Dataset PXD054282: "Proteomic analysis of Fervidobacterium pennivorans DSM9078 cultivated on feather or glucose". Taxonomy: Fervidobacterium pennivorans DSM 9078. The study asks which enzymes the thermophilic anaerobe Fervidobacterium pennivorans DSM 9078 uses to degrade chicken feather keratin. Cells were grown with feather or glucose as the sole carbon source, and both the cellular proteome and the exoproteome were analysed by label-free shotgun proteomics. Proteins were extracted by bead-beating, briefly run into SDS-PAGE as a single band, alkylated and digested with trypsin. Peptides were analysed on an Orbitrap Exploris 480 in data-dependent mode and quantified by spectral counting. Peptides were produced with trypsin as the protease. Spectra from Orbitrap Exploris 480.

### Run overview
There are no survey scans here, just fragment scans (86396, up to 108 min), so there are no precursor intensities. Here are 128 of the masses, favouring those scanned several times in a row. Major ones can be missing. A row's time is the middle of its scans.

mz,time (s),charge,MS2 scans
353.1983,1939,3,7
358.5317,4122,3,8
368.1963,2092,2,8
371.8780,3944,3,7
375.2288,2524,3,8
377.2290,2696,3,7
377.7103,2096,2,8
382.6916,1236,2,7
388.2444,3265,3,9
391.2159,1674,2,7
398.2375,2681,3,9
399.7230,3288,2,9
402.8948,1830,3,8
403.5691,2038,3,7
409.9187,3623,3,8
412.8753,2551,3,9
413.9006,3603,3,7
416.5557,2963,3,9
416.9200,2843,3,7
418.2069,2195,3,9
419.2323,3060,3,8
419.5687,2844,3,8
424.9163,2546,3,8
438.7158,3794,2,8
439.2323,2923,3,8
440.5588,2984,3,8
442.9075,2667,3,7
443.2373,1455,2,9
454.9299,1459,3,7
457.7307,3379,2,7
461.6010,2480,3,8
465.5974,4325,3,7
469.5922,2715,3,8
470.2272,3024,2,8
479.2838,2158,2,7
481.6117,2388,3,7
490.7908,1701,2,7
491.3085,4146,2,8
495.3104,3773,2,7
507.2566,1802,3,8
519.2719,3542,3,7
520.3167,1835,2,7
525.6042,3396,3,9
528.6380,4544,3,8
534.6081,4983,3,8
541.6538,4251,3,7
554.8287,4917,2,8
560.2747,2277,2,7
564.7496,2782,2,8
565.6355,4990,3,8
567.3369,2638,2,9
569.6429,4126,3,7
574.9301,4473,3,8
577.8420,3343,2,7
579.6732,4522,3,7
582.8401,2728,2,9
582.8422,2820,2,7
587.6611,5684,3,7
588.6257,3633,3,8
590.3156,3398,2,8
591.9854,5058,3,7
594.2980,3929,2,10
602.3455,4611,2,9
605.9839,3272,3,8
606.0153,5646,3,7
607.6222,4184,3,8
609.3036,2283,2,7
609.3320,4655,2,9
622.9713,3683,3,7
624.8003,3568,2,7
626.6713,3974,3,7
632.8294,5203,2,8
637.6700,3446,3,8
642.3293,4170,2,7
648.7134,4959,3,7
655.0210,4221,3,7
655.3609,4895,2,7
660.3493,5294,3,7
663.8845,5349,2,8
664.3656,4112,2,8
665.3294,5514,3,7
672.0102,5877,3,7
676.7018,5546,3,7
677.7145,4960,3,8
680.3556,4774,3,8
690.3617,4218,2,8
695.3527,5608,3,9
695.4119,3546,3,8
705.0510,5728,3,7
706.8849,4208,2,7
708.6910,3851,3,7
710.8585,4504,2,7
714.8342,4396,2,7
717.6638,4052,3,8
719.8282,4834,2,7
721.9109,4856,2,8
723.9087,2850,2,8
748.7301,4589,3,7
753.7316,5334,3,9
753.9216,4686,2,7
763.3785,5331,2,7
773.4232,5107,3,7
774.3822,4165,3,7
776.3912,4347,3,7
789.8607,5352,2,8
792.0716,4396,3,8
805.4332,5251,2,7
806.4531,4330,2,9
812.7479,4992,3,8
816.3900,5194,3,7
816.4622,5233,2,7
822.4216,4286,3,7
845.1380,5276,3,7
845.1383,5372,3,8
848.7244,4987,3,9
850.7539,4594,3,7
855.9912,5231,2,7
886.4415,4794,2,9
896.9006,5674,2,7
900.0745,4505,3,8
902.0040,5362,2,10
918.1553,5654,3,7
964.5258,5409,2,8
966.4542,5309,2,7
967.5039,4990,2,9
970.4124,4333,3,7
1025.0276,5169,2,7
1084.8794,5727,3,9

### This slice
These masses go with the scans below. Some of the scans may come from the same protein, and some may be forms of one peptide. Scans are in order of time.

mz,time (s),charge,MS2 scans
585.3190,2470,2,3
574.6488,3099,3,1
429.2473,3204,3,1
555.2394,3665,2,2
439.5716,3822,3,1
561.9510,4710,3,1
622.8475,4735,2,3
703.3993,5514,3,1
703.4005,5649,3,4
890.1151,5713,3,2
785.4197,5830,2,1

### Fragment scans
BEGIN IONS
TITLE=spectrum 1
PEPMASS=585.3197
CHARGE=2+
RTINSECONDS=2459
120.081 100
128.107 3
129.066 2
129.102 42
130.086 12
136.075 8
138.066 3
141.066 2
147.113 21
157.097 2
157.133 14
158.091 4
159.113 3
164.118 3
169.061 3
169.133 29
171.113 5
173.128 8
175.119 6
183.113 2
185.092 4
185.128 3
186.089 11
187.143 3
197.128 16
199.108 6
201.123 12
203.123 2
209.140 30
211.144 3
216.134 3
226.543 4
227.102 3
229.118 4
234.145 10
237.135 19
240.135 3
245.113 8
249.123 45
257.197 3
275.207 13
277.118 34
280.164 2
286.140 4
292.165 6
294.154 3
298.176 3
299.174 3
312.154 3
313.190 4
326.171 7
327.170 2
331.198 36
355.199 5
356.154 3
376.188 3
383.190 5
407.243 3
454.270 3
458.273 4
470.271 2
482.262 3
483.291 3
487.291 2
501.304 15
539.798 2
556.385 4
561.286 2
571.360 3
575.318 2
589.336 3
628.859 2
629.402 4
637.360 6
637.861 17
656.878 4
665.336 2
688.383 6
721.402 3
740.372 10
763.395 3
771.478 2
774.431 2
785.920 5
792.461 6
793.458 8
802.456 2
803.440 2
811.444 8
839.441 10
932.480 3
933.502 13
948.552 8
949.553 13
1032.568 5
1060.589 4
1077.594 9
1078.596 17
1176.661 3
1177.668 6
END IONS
Sequence: HVGIFEGVPSK 99%
Explained peaks: 147.113 y1; 234.145 y2; 331.198 y3; 487.291 y5; 763.395 y7; 933.502 y9; 1032.568 y10; 237.135 b2; 294.154 b3; 407.243 b4; 740.372 b7; 839.441 b8; 129.102 y1-H2O; 130.086 y1-NH3; 216.134 y2-H2O; 313.190 y3-H2O; 665.336 b6-H2O; 209.140 a2; 811.444 a8; 286.140 EGV internal; 383.190 EGVP internal; 120.081 imm(F)
Looks chimeric with: FEVTPVEGVYKPEKK (3+), giving 275.207 y2; 277.118 b2; 376.188 b3; 501.304 y4; 629.402 y5; 792.461 y6; 948.552 y8; 1077.594 y9; 1176.661 y10

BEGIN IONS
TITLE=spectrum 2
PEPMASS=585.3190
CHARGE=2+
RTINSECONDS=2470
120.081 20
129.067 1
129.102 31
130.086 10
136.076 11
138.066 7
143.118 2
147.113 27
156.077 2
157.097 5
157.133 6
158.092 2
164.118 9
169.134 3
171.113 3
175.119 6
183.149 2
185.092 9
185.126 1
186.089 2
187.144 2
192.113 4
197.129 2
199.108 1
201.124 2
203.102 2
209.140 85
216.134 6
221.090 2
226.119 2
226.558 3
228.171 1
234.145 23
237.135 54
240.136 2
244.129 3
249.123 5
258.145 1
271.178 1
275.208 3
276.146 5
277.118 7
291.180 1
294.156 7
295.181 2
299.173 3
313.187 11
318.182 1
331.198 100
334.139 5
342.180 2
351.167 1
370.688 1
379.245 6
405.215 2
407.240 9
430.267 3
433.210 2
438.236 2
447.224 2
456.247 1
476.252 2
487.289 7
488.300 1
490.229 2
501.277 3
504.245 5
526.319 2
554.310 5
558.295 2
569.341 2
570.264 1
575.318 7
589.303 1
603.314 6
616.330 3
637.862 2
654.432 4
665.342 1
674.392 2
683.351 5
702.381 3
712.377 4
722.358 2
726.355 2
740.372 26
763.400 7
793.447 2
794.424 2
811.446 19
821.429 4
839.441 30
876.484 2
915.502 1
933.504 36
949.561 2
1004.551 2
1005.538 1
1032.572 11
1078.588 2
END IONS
Same precursor as scan 1 and at about the same time. Recurring here: that scan's b8, y1, y2, y3, y5, y7, y9 and y10.
Sequence: HVGIFEGVPSK 99%
Explained peaks: 147.113 y1; 234.145 y2; 331.198 y3; 430.267 y4; 487.289 y5; 616.330 y6; 763.400 y7; 876.484 y8; 933.504 y9; 1032.572 y10; 237.135 b2; 294.156 b3; 407.240 b4; 554.310 b5; 683.351 b6; 342.180 b6++; 740.372 b7; 370.688 b7++; 839.441 b8; 129.102 y1-H2O; 130.086 y1-NH3; 216.134 y2-H2O; 313.187 y3-H2O; 915.502 y9-H2O; 276.146 b3-H2O; 665.342 b6-H2O; 722.358 b7-H2O; 821.429 b8-H2O; 209.140 a2; 379.245 a4; 712.377 a7; 811.446 a8; 143.118 GI-CO internal; 157.097 VG internal; 169.134 VP-CO internal; 171.113 GI internal; 185.092 PS internal; 197.129 VP internal; 249.123 FE-CO internal; 277.118 FE internal; 318.182 GIF internal; 334.139 FEG internal; 433.210 FEGV internal; 447.224 GIFE internal; 120.081 imm(F)

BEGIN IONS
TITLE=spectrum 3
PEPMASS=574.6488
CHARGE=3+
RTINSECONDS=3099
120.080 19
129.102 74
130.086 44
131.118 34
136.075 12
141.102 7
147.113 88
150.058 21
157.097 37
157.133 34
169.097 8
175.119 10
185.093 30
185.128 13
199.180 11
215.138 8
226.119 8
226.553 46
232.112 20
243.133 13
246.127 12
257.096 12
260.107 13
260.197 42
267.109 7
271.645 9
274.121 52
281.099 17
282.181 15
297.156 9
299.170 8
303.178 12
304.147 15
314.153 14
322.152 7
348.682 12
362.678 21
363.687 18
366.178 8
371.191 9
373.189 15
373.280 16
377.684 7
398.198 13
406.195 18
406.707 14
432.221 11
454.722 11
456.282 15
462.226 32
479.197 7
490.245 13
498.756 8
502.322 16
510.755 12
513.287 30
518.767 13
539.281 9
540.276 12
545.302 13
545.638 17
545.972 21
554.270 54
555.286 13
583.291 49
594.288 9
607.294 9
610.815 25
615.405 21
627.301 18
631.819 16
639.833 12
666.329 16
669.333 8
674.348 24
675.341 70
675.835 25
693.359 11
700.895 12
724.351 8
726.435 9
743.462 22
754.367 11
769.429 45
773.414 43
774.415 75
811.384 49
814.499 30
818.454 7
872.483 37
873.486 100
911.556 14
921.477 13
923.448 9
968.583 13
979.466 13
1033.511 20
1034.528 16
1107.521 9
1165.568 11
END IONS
Sequence: SPHREFGPAQLEILK 99%
Explained peaks: 147.113 y1; 260.197 y2; 373.280 y3; 502.322 y4; 615.405 y5; 743.462 y6; 814.499 y7; 911.556 y8; 456.282 y8++; 968.583 y9; 700.895 y12++; 769.429 y13++; 513.287 y13+++; 545.638 y14+++; 185.093 b2; 322.152 b3; 607.294 b5; 304.147 b5++; 754.367 b6; 377.684 b6++; 811.384 b7; 406.195 b7++; 454.722 b8++; 979.466 b9; 490.245 b9++; 1107.521 b10; 554.270 b10++; 610.815 b11++; 675.341 b12++; 129.102 y1-H2O; 130.086 y1-NH3; 726.435 y6-NH3; 666.329 b12-H2O++; 157.097 a2; 226.119 GPA internal; 297.156 PAQ internal; 371.191 QLE internal; 539.281 PAQLE internal; 724.351 PHREFG internal; 120.080 imm(F); 545.972 y14+++ M+1
Looks chimeric with: IC(cam)VVEIEGAR (2+), giving 175.119 y1; 274.121 b2; 303.178 y3; 373.189 b3; 432.221 y4; 545.302 y5; 674.348 y6; 773.414 y7; 872.483 y8

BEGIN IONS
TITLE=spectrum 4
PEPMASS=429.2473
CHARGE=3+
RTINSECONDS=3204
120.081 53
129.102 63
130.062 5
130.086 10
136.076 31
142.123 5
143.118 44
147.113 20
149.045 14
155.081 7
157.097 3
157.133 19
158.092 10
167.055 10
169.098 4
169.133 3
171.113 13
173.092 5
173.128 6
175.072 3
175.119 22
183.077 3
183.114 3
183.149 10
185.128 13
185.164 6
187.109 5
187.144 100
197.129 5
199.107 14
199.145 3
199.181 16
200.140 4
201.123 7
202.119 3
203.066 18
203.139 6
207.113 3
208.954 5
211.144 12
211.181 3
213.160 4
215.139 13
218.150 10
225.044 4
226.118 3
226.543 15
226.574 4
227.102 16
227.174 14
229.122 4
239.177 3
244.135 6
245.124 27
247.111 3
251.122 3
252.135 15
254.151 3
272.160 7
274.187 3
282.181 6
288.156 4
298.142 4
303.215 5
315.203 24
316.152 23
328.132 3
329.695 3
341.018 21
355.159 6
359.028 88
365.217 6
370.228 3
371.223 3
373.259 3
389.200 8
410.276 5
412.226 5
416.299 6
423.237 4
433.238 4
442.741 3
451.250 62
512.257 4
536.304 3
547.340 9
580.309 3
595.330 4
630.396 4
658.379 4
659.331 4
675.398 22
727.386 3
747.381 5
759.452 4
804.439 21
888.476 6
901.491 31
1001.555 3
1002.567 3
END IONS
Sequence: TIGLPEQMLKR 99%
Explained peaks: 175.119 y1; 303.215 y2; 416.299 y3; 547.340 y4; 675.398 y5; 804.439 y6; 901.491 y7; 451.250 y7++; 536.304 y9++; 215.139 b2; 272.160 b3; 158.092 y1-NH3; 200.140 y3-NH3++; 442.741 y7-NH3++; 197.129 b2-H2O; 254.151 b3-H2O; 187.144 a2; 355.159 PEQ internal

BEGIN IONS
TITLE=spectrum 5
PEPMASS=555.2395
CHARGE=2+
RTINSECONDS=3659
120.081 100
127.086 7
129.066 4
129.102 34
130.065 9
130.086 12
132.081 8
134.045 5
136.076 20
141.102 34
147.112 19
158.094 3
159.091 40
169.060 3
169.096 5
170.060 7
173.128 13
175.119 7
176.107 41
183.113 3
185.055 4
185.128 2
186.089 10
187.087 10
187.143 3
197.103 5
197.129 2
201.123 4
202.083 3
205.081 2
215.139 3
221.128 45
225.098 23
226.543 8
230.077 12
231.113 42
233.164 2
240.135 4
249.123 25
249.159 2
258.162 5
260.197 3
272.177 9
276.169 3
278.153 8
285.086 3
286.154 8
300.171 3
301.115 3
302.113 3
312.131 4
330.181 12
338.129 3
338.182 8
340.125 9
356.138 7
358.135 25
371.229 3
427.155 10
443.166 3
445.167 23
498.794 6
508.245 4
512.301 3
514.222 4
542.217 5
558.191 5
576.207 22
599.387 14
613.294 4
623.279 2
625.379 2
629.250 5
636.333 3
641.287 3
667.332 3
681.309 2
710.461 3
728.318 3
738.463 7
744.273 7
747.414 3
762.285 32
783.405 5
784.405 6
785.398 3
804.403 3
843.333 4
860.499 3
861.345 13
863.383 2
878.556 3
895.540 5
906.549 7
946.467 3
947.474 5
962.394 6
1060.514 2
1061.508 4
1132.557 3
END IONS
Sequence: FTVWMSHSD 99%
Explained peaks: 134.045 y1; 358.135 y3; 445.167 y4; 576.207 y5; 762.285 y6; 962.394 y8; 249.123 b2; 340.125 y3-H2O; 427.155 y4-H2O; 558.191 y5-H2O; 744.273 y6-H2O; 231.113 b2-H2O; 330.181 b3-H2O; 221.128 a2; 173.128 TV-CO internal; 183.113 TV-H2O internal; 197.103 SH-CO internal; 201.123 TV internal; 225.098 SH internal; 258.162 VW-CO internal; 286.154 VW internal; 312.131 SHS internal; 338.129 MSH-H2O internal; 356.138 MSH internal; 542.217 WMSH internal; 120.081 imm(F); 159.091 imm(W)

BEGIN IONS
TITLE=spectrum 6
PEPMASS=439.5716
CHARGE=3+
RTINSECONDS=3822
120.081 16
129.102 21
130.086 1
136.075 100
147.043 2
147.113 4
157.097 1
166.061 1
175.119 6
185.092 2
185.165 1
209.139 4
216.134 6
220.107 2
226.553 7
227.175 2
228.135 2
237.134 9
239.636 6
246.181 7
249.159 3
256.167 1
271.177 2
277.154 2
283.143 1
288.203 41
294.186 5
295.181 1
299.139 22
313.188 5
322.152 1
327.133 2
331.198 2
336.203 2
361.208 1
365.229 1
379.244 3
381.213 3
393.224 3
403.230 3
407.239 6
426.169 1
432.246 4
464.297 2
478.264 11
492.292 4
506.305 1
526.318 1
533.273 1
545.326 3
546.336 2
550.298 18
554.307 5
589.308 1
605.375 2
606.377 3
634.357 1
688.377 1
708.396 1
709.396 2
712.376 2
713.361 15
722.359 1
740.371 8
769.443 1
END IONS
Relative to scan 1, the neutral mass is about 147.07 Da heavier. The peaks in common include that scan's b2, b4 and b7. Shifted by that mass: scan 1's y2 to 381.213 (y3 here), y3 to 478.264 (y4 here), y5 to 634.357 (y6 here).
Sequence: HVGIFEGVPSKF 99%
Explained peaks: 381.213 y3; 478.264 y4; 239.636 y4++; 634.357 y6; 237.134 b2; 407.239 b4; 554.307 b5; 740.371 b7; 277.154 y2-NH3; 722.359 b7-H2O; 209.139 a2; 379.244 a4; 712.376 a7; 120.081 imm(F)

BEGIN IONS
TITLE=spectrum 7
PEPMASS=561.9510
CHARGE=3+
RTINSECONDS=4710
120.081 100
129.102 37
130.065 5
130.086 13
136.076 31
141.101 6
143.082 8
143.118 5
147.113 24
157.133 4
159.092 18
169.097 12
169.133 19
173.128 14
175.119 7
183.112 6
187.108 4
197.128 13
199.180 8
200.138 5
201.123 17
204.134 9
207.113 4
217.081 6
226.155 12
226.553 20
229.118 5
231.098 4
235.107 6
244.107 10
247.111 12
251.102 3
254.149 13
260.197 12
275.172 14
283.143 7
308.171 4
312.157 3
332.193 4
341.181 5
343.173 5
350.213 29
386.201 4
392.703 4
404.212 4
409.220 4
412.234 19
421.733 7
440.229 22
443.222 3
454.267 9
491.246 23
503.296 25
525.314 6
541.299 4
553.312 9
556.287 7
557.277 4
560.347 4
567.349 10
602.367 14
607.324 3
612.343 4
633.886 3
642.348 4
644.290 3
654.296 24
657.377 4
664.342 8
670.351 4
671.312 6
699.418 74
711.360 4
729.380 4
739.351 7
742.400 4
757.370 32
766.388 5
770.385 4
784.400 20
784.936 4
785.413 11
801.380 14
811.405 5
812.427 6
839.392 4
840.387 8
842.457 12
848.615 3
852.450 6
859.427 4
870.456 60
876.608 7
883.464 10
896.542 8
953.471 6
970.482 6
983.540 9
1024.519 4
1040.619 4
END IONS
Sequence: IGHTFIDVFYSEAGK 99%
Explained peaks: 147.113 y1; 204.134 y2; 275.172 y3; 404.212 y4; 491.246 y5; 801.380 y7; 757.370 y13++; 308.171 b3; 409.220 b4; 556.287 b5; 784.400 b7; 392.703 b7++; 883.464 b8; 129.102 y1-H2O; 130.086 y1-NH3; 187.108 y2-NH3; 386.201 y4-H2O; 766.388 b7-H2O; 143.118 a2; 120.081 imm(F); 136.076 imm(Y)
Looks chimeric with: LSESPKDILPVGWIK (3+), giving 201.123 b2; 260.197 y2; 503.296 y4; 602.367 y5; 642.348 b6; 699.418 y6; 870.456 b8; 983.540 b9; 1040.619 y9

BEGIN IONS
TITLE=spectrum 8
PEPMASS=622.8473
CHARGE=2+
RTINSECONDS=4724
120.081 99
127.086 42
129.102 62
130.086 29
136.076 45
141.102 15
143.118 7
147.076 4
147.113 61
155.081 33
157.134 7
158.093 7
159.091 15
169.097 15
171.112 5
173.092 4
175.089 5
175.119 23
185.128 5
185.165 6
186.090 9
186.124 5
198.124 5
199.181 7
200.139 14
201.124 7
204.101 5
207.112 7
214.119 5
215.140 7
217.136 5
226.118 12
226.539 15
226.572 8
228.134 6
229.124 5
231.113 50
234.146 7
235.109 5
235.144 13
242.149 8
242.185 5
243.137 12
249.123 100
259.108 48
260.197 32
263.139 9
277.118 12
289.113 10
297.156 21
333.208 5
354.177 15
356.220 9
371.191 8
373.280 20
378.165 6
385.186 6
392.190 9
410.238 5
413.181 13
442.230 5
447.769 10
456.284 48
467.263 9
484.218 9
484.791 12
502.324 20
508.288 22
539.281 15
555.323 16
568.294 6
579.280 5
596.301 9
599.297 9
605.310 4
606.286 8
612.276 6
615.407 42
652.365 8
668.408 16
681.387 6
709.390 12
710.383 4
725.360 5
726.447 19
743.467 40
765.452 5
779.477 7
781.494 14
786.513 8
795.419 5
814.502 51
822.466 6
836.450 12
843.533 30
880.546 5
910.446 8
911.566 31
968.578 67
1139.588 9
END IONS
Compared with scan 3, this peptide measures about 477.24 Da lighter. Recurring here: scan 3's y2, y3, y4, y5, y6, y7, y8++ and y9. Shifted by that mass: scan 3's b6 to 277.118 (b2 here).
Sequence: EFGPAQLEILK 99%
Explained peaks: 147.113 y1; 260.197 y2; 373.280 y3; 502.324 y4; 615.407 y5; 743.467 y6; 814.502 y7; 456.284 y8++; 968.578 y9; 484.791 y9++; 277.118 b2; 129.102 y1-H2O; 130.086 y1-NH3; 242.185 y2-H2O; 447.769 y8-NH3++; 259.108 b2-H2O; 413.181 b4-H2O; 484.218 b5-H2O; 612.276 b6-H2O; 725.360 b7-H2O; 249.123 a2; 127.086 GP-CO internal; 141.102 PA-CO internal; 155.081 GP internal; 169.097 PA internal; 226.118 GPA internal; 242.149 QL internal; 297.156 PAQ internal; 354.177 GPAQ internal; 356.220 LEI internal; 371.191 QLE internal; 410.238 PAQL internal; 442.230 AQLE internal; 539.281 PAQLE internal; 652.365 PAQLEI internal; 120.081 imm(F)

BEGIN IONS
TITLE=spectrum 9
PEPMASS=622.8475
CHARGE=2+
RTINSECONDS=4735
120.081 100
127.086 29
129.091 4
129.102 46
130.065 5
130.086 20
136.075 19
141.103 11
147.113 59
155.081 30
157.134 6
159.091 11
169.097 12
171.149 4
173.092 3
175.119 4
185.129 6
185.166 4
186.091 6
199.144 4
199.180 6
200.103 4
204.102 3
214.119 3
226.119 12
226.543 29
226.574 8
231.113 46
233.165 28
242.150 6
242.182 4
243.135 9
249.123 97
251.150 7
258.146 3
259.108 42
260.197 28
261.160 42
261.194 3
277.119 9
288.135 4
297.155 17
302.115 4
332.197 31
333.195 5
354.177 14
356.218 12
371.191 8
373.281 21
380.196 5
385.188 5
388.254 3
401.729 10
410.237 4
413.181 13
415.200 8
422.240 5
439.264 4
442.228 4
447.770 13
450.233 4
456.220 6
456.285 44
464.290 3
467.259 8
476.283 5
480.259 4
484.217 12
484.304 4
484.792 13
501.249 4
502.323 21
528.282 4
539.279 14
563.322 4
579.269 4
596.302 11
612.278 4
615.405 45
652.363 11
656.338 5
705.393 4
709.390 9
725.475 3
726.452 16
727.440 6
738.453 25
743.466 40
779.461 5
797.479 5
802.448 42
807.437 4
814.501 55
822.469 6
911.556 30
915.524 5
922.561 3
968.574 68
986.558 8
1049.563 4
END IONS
The same precursor as scan 8 and at about the same time. The peaks in common include scan 8's y3, y4, y5, y6, y7, y8++, y9 and y9++.
Sequence: EFGPAQLEILK 99%
Explained peaks: 147.113 y1; 260.197 y2; 373.281 y3; 502.323 y4; 615.405 y5; 743.466 y6; 814.501 y7; 911.556 y8; 456.285 y8++; 968.574 y9; 484.792 y9++; 277.119 b2; 129.102 y1-H2O; 130.086 y1-NH3; 797.479 y7-NH3; 447.770 y8-NH3++; 476.283 y9-NH3++; 259.108 b2-H2O; 413.181 b4-H2O; 484.217 b5-H2O; 612.278 b6-H2O; 249.123 a2; 127.086 GP-CO internal; 141.103 PA-CO internal; 155.081 GP internal; 169.097 PA internal; 200.103 AQ internal; 226.119 GPA internal; 242.150 QL internal; 243.135 LE internal; 297.155 PAQ internal; 354.177 GPAQ internal; 356.218 LEI internal; 371.191 QLE internal; 410.237 PAQL internal; 442.228 AQLE internal; 539.279 PAQLE internal; 652.363 PAQLEI internal; 120.081 imm(F)

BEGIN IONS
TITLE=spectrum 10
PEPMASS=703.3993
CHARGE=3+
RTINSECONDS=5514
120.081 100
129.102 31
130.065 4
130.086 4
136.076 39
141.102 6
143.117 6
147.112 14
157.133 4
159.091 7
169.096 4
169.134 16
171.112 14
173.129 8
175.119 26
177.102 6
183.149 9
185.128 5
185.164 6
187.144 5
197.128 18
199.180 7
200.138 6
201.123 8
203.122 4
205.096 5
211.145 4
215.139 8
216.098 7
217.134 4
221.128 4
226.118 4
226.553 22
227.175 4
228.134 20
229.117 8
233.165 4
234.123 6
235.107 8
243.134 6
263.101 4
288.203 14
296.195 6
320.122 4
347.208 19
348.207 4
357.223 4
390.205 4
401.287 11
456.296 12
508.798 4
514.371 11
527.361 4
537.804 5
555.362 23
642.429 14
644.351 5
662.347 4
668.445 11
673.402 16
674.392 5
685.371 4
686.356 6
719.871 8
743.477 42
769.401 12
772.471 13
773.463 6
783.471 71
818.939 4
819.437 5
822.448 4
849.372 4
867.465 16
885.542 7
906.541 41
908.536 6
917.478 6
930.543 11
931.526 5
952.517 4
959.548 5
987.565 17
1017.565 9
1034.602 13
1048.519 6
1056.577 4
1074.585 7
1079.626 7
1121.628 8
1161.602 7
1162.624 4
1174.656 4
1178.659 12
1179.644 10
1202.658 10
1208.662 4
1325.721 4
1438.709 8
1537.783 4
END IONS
Sequence: RTVVVLDFGSQYTQLILR 99%
Explained peaks: 175.119 y1; 288.203 y2; 401.287 y3; 514.371 y4; 642.429 y5; 743.477 y6; 906.541 y7; 1034.602 y8; 1121.628 y9; 1178.659 y10; 1325.721 y11; 357.223 b3; 456.296 b4; 555.362 b5; 668.445 b6; 783.471 b7; 930.543 b8; 987.565 b9; 1074.585 b10; 537.804 b10++; 1202.658 b11; 1017.565 y8-NH3; 508.798 y8-H2O++; 1056.577 b10-H2O; 1174.656 a11; 173.129 TV-CO internal; 177.102 FG-CO internal; 199.180 LI-CO internal; 201.123 TV internal; 205.096 FG internal; 216.098 SQ internal; 227.175 LI internal; 229.117 LD internal; 235.107 DF-CO internal; 263.101 DF internal; 320.122 DFG internal; 120.081 imm(F); 136.076 imm(Y)
Looks chimeric with: IGGFPVVDDEGHLVGLLTNR (3+), giving 171.112 b2; 228.134 b3; 673.402 y6; 772.471 y7; 1079.626 y10

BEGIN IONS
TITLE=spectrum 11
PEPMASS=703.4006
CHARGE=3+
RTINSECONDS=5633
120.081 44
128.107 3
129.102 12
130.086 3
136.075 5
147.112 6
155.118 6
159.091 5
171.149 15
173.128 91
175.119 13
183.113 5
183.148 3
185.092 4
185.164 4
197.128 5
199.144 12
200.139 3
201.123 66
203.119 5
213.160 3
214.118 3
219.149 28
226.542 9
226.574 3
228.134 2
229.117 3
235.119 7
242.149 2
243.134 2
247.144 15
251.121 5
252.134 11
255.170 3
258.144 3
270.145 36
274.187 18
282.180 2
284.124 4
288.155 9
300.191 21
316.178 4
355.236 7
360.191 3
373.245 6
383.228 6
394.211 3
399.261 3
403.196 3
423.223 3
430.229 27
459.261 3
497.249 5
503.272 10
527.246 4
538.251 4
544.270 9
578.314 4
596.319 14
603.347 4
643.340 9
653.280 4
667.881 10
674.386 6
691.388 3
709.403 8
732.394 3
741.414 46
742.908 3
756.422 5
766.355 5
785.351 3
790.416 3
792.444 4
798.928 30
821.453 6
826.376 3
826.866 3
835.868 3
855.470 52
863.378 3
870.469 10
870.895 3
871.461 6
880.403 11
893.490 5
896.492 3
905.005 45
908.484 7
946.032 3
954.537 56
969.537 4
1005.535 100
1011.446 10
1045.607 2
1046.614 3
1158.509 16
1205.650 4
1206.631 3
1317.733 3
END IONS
Sequence: TVVVLDFGSQYTQLILRR 90%
Explained peaks: 175.119 y1; 667.881 y11++; 741.414 y12++; 798.928 y13++; 855.470 y14++; 905.005 y15++; 954.537 y16++; 201.123 b2; 300.191 b3; 399.261 b4; 1045.607 y8-NH3; 1317.733 y11-NH3; 790.416 y13-NH3++; 896.492 y15-NH3++; 946.032 y16-NH3++; 183.113 b2-H2O; 282.180 b3-H2O; 756.422 b7-H2O; 173.128 a2; 171.149 VV-CO internal; 185.164 VL-CO internal; 199.144 VV internal; 213.160 VL internal; 229.117 LD internal; 242.149 QL internal; 355.236 QLI internal; 120.081 imm(F); 136.075 imm(Y); 1046.614 y8-NH3 M+1
Looks chimeric with: FVFMNLDDFEK (2+), giving 147.112 y1; 247.144 b2; 394.211 b3; 423.223 y3; 538.251 y4; 653.280 y5; 880.403 y7; 1011.446 y8; 1158.509 y9

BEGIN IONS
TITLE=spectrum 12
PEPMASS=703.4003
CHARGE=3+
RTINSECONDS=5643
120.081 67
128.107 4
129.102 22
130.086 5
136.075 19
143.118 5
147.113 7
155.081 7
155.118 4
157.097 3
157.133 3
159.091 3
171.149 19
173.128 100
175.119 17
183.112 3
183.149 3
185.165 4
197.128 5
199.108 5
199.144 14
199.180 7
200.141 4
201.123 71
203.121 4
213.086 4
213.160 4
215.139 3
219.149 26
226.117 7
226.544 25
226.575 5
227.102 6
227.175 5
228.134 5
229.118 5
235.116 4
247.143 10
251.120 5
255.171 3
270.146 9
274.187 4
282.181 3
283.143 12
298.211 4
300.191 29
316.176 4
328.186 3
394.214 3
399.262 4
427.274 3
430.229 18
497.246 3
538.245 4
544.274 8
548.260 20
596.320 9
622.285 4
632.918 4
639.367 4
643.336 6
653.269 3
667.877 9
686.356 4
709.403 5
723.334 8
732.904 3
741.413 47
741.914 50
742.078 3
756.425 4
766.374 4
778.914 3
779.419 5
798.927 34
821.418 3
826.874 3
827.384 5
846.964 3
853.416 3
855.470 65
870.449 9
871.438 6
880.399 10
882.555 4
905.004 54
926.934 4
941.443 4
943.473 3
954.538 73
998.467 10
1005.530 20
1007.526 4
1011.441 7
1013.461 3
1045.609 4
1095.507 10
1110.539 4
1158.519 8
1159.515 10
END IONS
The same precursor as scan 11 and at about the same time. Shared peaks include scan 11's b4, y1, y11++, y12++, y13++, y14++, y15++ and y16++.
Sequence: TVVVLDFGSQYTQLILRR 90%
Explained peaks: 175.119 y1; 639.367 y10++; 667.877 y11++; 741.413 y12++; 798.927 y13++; 855.470 y14++; 905.004 y15++; 954.538 y16++; 201.123 b2; 300.191 b3; 399.262 b4; 427.274 y3-NH3; 882.555 y7-NH3; 1045.609 y8-NH3; 732.904 y12-NH3++; 183.112 b2-H2O; 282.181 b3-H2O; 756.425 b7-H2O; 173.128 a2; 171.149 VV-CO internal; 185.165 VL-CO internal; 199.144 VV internal; 199.180 LI-CO internal; 213.160 VL internal; 227.175 LI internal; 229.118 LD internal; 298.211 VVV internal; 328.186 VLD internal; 120.081 imm(F); 136.075 imm(Y); 741.914 y12++ M+1
Looks chimeric with: FVFMNLDDFEK (2+), giving 147.113 y1; 247.143 b2; 394.214 b3; 880.399 y7; 1011.441 y8; 1158.519 y9

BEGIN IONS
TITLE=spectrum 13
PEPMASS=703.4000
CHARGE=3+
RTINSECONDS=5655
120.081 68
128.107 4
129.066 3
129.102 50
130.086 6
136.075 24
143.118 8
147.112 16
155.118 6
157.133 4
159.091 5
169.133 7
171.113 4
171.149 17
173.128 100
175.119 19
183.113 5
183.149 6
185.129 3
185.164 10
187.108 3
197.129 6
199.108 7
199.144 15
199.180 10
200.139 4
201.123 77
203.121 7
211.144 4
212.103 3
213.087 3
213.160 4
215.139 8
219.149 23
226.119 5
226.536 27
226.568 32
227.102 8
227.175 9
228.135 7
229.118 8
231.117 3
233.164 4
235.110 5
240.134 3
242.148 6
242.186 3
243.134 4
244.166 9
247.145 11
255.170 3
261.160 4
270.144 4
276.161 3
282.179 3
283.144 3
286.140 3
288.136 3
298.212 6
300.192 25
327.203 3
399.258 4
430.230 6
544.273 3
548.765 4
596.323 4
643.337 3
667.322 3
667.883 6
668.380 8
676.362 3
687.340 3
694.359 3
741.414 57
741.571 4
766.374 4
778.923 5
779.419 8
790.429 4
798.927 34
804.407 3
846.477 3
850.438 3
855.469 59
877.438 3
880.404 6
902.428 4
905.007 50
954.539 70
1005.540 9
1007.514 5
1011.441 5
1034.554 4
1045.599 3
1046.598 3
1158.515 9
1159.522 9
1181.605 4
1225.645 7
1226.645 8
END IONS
Same precursor as scan 12 and at about the same time. Recurring here: that scan's b4, y1, y11++, y12++, y13++, y14++, y15++ and y16++.
Sequence: TVVVLDFGSQYTQLILRR 90%
Explained peaks: 175.119 y1; 667.883 y11++; 741.414 y12++; 798.927 y13++; 855.469 y14++; 905.007 y15++; 954.539 y16++; 201.123 b2; 300.192 b3; 399.258 b4; 183.113 b2-H2O; 282.179 b3-H2O; 173.128 a2; 171.149 VV-CO internal; 185.164 VL-CO internal; 199.144 VV internal; 199.180 LI-CO internal; 213.160 VL internal; 227.175 LI internal; 229.118 LD internal; 242.148 QL internal; 298.212 VVV internal; 120.081 imm(F); 136.075 imm(Y); 668.380 y11++ M+1

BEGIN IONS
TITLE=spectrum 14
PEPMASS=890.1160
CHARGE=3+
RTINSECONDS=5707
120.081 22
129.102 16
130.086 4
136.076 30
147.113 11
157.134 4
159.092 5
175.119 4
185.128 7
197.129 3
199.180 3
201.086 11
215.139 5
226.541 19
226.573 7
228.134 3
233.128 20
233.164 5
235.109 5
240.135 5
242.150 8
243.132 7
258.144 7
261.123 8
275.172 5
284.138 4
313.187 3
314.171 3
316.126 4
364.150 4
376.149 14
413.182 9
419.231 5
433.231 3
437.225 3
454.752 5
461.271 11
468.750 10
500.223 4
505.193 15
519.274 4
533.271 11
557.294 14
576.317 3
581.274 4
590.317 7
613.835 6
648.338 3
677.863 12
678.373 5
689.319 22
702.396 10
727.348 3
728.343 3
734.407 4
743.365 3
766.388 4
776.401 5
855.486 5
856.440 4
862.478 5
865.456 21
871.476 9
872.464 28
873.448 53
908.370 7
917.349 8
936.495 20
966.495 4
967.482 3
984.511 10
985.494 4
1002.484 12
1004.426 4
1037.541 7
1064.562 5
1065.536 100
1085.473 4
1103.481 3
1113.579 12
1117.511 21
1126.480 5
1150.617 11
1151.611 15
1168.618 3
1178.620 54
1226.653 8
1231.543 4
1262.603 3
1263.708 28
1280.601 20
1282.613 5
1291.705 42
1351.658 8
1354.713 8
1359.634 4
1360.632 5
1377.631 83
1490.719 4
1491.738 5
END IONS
Sequence: VRELGFYAELLPYDEPWESVQK 99%
Explained peaks: 147.113 y1; 275.172 y2; 461.271 y4; 590.317 y5; 776.401 y6; 873.448 y7; 437.225 y7++; 1002.484 y8; 1117.511 y9; 1377.631 y11; 689.319 y11++; 1490.719 y12; 702.396 b6; 865.456 b7; 433.231 b7++; 936.495 b8; 468.750 b8++; 1065.536 b9; 533.271 b9++; 1178.620 b10; 1291.705 b11; 129.102 y1-H2O; 130.086 y1-NH3; 258.144 y2-NH3; 1359.634 y11-H2O; 120.081 b2-NH3++; 1037.541 a9; 1150.617 a10; 1263.708 a11; 201.086 AE internal; 215.139 EL-CO internal; 228.134 VQ internal; 233.128 PY-CO internal; 235.109 YA internal; 243.132 EL internal; 261.123 PY internal; 284.138 PW internal; 314.171 AEL internal; 316.126 WE internal; 364.150 YAE internal; 376.149 PYD internal; 413.182 EPW internal; 505.193 PYDE internal; 136.076 imm(Y); 159.092 imm(W); 1151.611 a10 M+1; 1360.632 y11-H2O M+1

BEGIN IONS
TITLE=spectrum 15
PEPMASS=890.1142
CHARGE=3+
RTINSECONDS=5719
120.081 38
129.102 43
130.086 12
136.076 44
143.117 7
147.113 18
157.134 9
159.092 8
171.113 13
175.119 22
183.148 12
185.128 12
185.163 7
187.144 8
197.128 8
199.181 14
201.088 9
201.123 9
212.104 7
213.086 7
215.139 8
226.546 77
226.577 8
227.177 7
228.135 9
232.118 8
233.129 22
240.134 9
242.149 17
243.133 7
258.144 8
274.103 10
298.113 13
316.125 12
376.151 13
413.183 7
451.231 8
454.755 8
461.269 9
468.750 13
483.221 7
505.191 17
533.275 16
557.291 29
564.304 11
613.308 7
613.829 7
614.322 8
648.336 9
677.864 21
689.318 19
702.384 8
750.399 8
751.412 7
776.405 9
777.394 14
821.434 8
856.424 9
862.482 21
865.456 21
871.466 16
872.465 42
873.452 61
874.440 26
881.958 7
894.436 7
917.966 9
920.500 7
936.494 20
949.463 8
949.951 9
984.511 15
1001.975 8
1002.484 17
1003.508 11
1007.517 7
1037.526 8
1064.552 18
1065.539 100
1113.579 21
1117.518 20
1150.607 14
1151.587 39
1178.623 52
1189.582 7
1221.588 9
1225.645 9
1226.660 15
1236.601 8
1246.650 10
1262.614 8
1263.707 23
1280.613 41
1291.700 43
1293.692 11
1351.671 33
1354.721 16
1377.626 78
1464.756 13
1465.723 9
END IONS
Same precursor as scan 14 and at about the same time. Recurring here: scan 14's y1, y4, y6, y7, y8, y9, y11 and y11++.
Sequence: VRELGFYAELLPYDEPWESVQK 99%
Explained peaks: 147.113 y1; 461.269 y4; 776.405 y6; 873.452 y7; 1002.484 y8; 1117.518 y9; 1377.626 y11; 689.318 y11++; 702.384 b6; 865.456 b7; 936.494 b8; 468.750 b8++; 1065.539 b9; 533.275 b9++; 1178.623 b10; 1291.700 b11; 129.102 y1-H2O; 130.086 y1-NH3; 258.144 y2-NH3; 856.424 y7-NH3; 120.081 b2-NH3++; 1263.707 a11; 376.151 PYD internal; 413.183 EPW internal; 505.191 PYDE internal; 136.076 imm(Y); 159.092 imm(W)

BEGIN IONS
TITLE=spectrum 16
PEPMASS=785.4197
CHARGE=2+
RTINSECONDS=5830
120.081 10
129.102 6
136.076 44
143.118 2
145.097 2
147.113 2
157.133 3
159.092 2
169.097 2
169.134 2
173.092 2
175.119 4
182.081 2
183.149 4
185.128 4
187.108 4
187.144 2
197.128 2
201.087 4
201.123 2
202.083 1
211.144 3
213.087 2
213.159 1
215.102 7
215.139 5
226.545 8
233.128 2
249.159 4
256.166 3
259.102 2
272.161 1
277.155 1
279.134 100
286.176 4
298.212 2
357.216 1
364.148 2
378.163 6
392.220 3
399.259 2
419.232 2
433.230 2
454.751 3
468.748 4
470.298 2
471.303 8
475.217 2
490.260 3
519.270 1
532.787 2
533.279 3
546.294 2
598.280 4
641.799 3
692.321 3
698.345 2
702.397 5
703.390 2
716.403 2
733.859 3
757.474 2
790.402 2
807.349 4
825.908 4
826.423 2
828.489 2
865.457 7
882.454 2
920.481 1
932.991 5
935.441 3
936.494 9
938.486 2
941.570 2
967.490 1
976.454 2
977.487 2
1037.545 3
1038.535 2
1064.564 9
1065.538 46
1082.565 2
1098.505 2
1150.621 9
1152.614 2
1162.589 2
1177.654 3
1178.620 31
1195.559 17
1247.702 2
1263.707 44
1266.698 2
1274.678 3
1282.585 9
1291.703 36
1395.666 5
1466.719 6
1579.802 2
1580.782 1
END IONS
Against scan 15, this peptide measures about 1098.50 Da lighter. The peaks in common include scan 15's b6, b7, b8, b8++, b9, b9++, b10 and b11. Moved by the same mass: that scan's y11 to 279.134 (y2 here).
Sequence: VRELGFYAELLPY 99%
Explained peaks: 182.081 y1; 279.134 y2; 392.220 y3; 702.397 b6; 865.457 b7; 433.230 b7++; 936.494 b8; 468.748 b8++; 1065.538 b9; 533.279 b9++; 1178.620 b10; 1291.703 b11; 1274.678 b11-NH3; 1037.545 a9; 1150.621 a10; 1263.707 a11; 173.092 AE-CO internal; 183.149 LP-CO internal; 201.087 AE internal; 211.144 LP internal; 364.148 YAE internal; 120.081 imm(F); 136.076 imm(Y)

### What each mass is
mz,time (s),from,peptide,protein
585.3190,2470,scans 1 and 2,HVGIFEGVPSK,guaA
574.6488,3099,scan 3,SPHREFGPAQLEILK,guaA
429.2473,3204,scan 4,TIGLPEQMLKR,a variant or close relative of guaA
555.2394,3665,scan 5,FTVWMSHSD,guaA
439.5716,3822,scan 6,HVGIFEGVPSKF,guaA
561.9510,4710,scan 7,IGHTFIDVFYSEAGK,a variant or close relative of guaA
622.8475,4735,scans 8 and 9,EFGPAQLEILK,guaA
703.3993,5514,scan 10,RTVVVLDFGSQYTQLILR,guaA
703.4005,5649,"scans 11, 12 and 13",TVVVLDFGSQYTQLILRR,guaA
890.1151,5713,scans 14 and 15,VRELGFYAELLPYDEPWESVQK,guaA
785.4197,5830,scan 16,VRELGFYAELLPY,guaA

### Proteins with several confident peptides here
- Scans 1, 2, 3, 4, 5, 6, 7, 8, 9, 10, 11, 12, 13, 14, 15 and 16: 11 peptides of GMP synthase [glutamine-hydrolyzing] (guaA, H9UA61) or of its close relatives.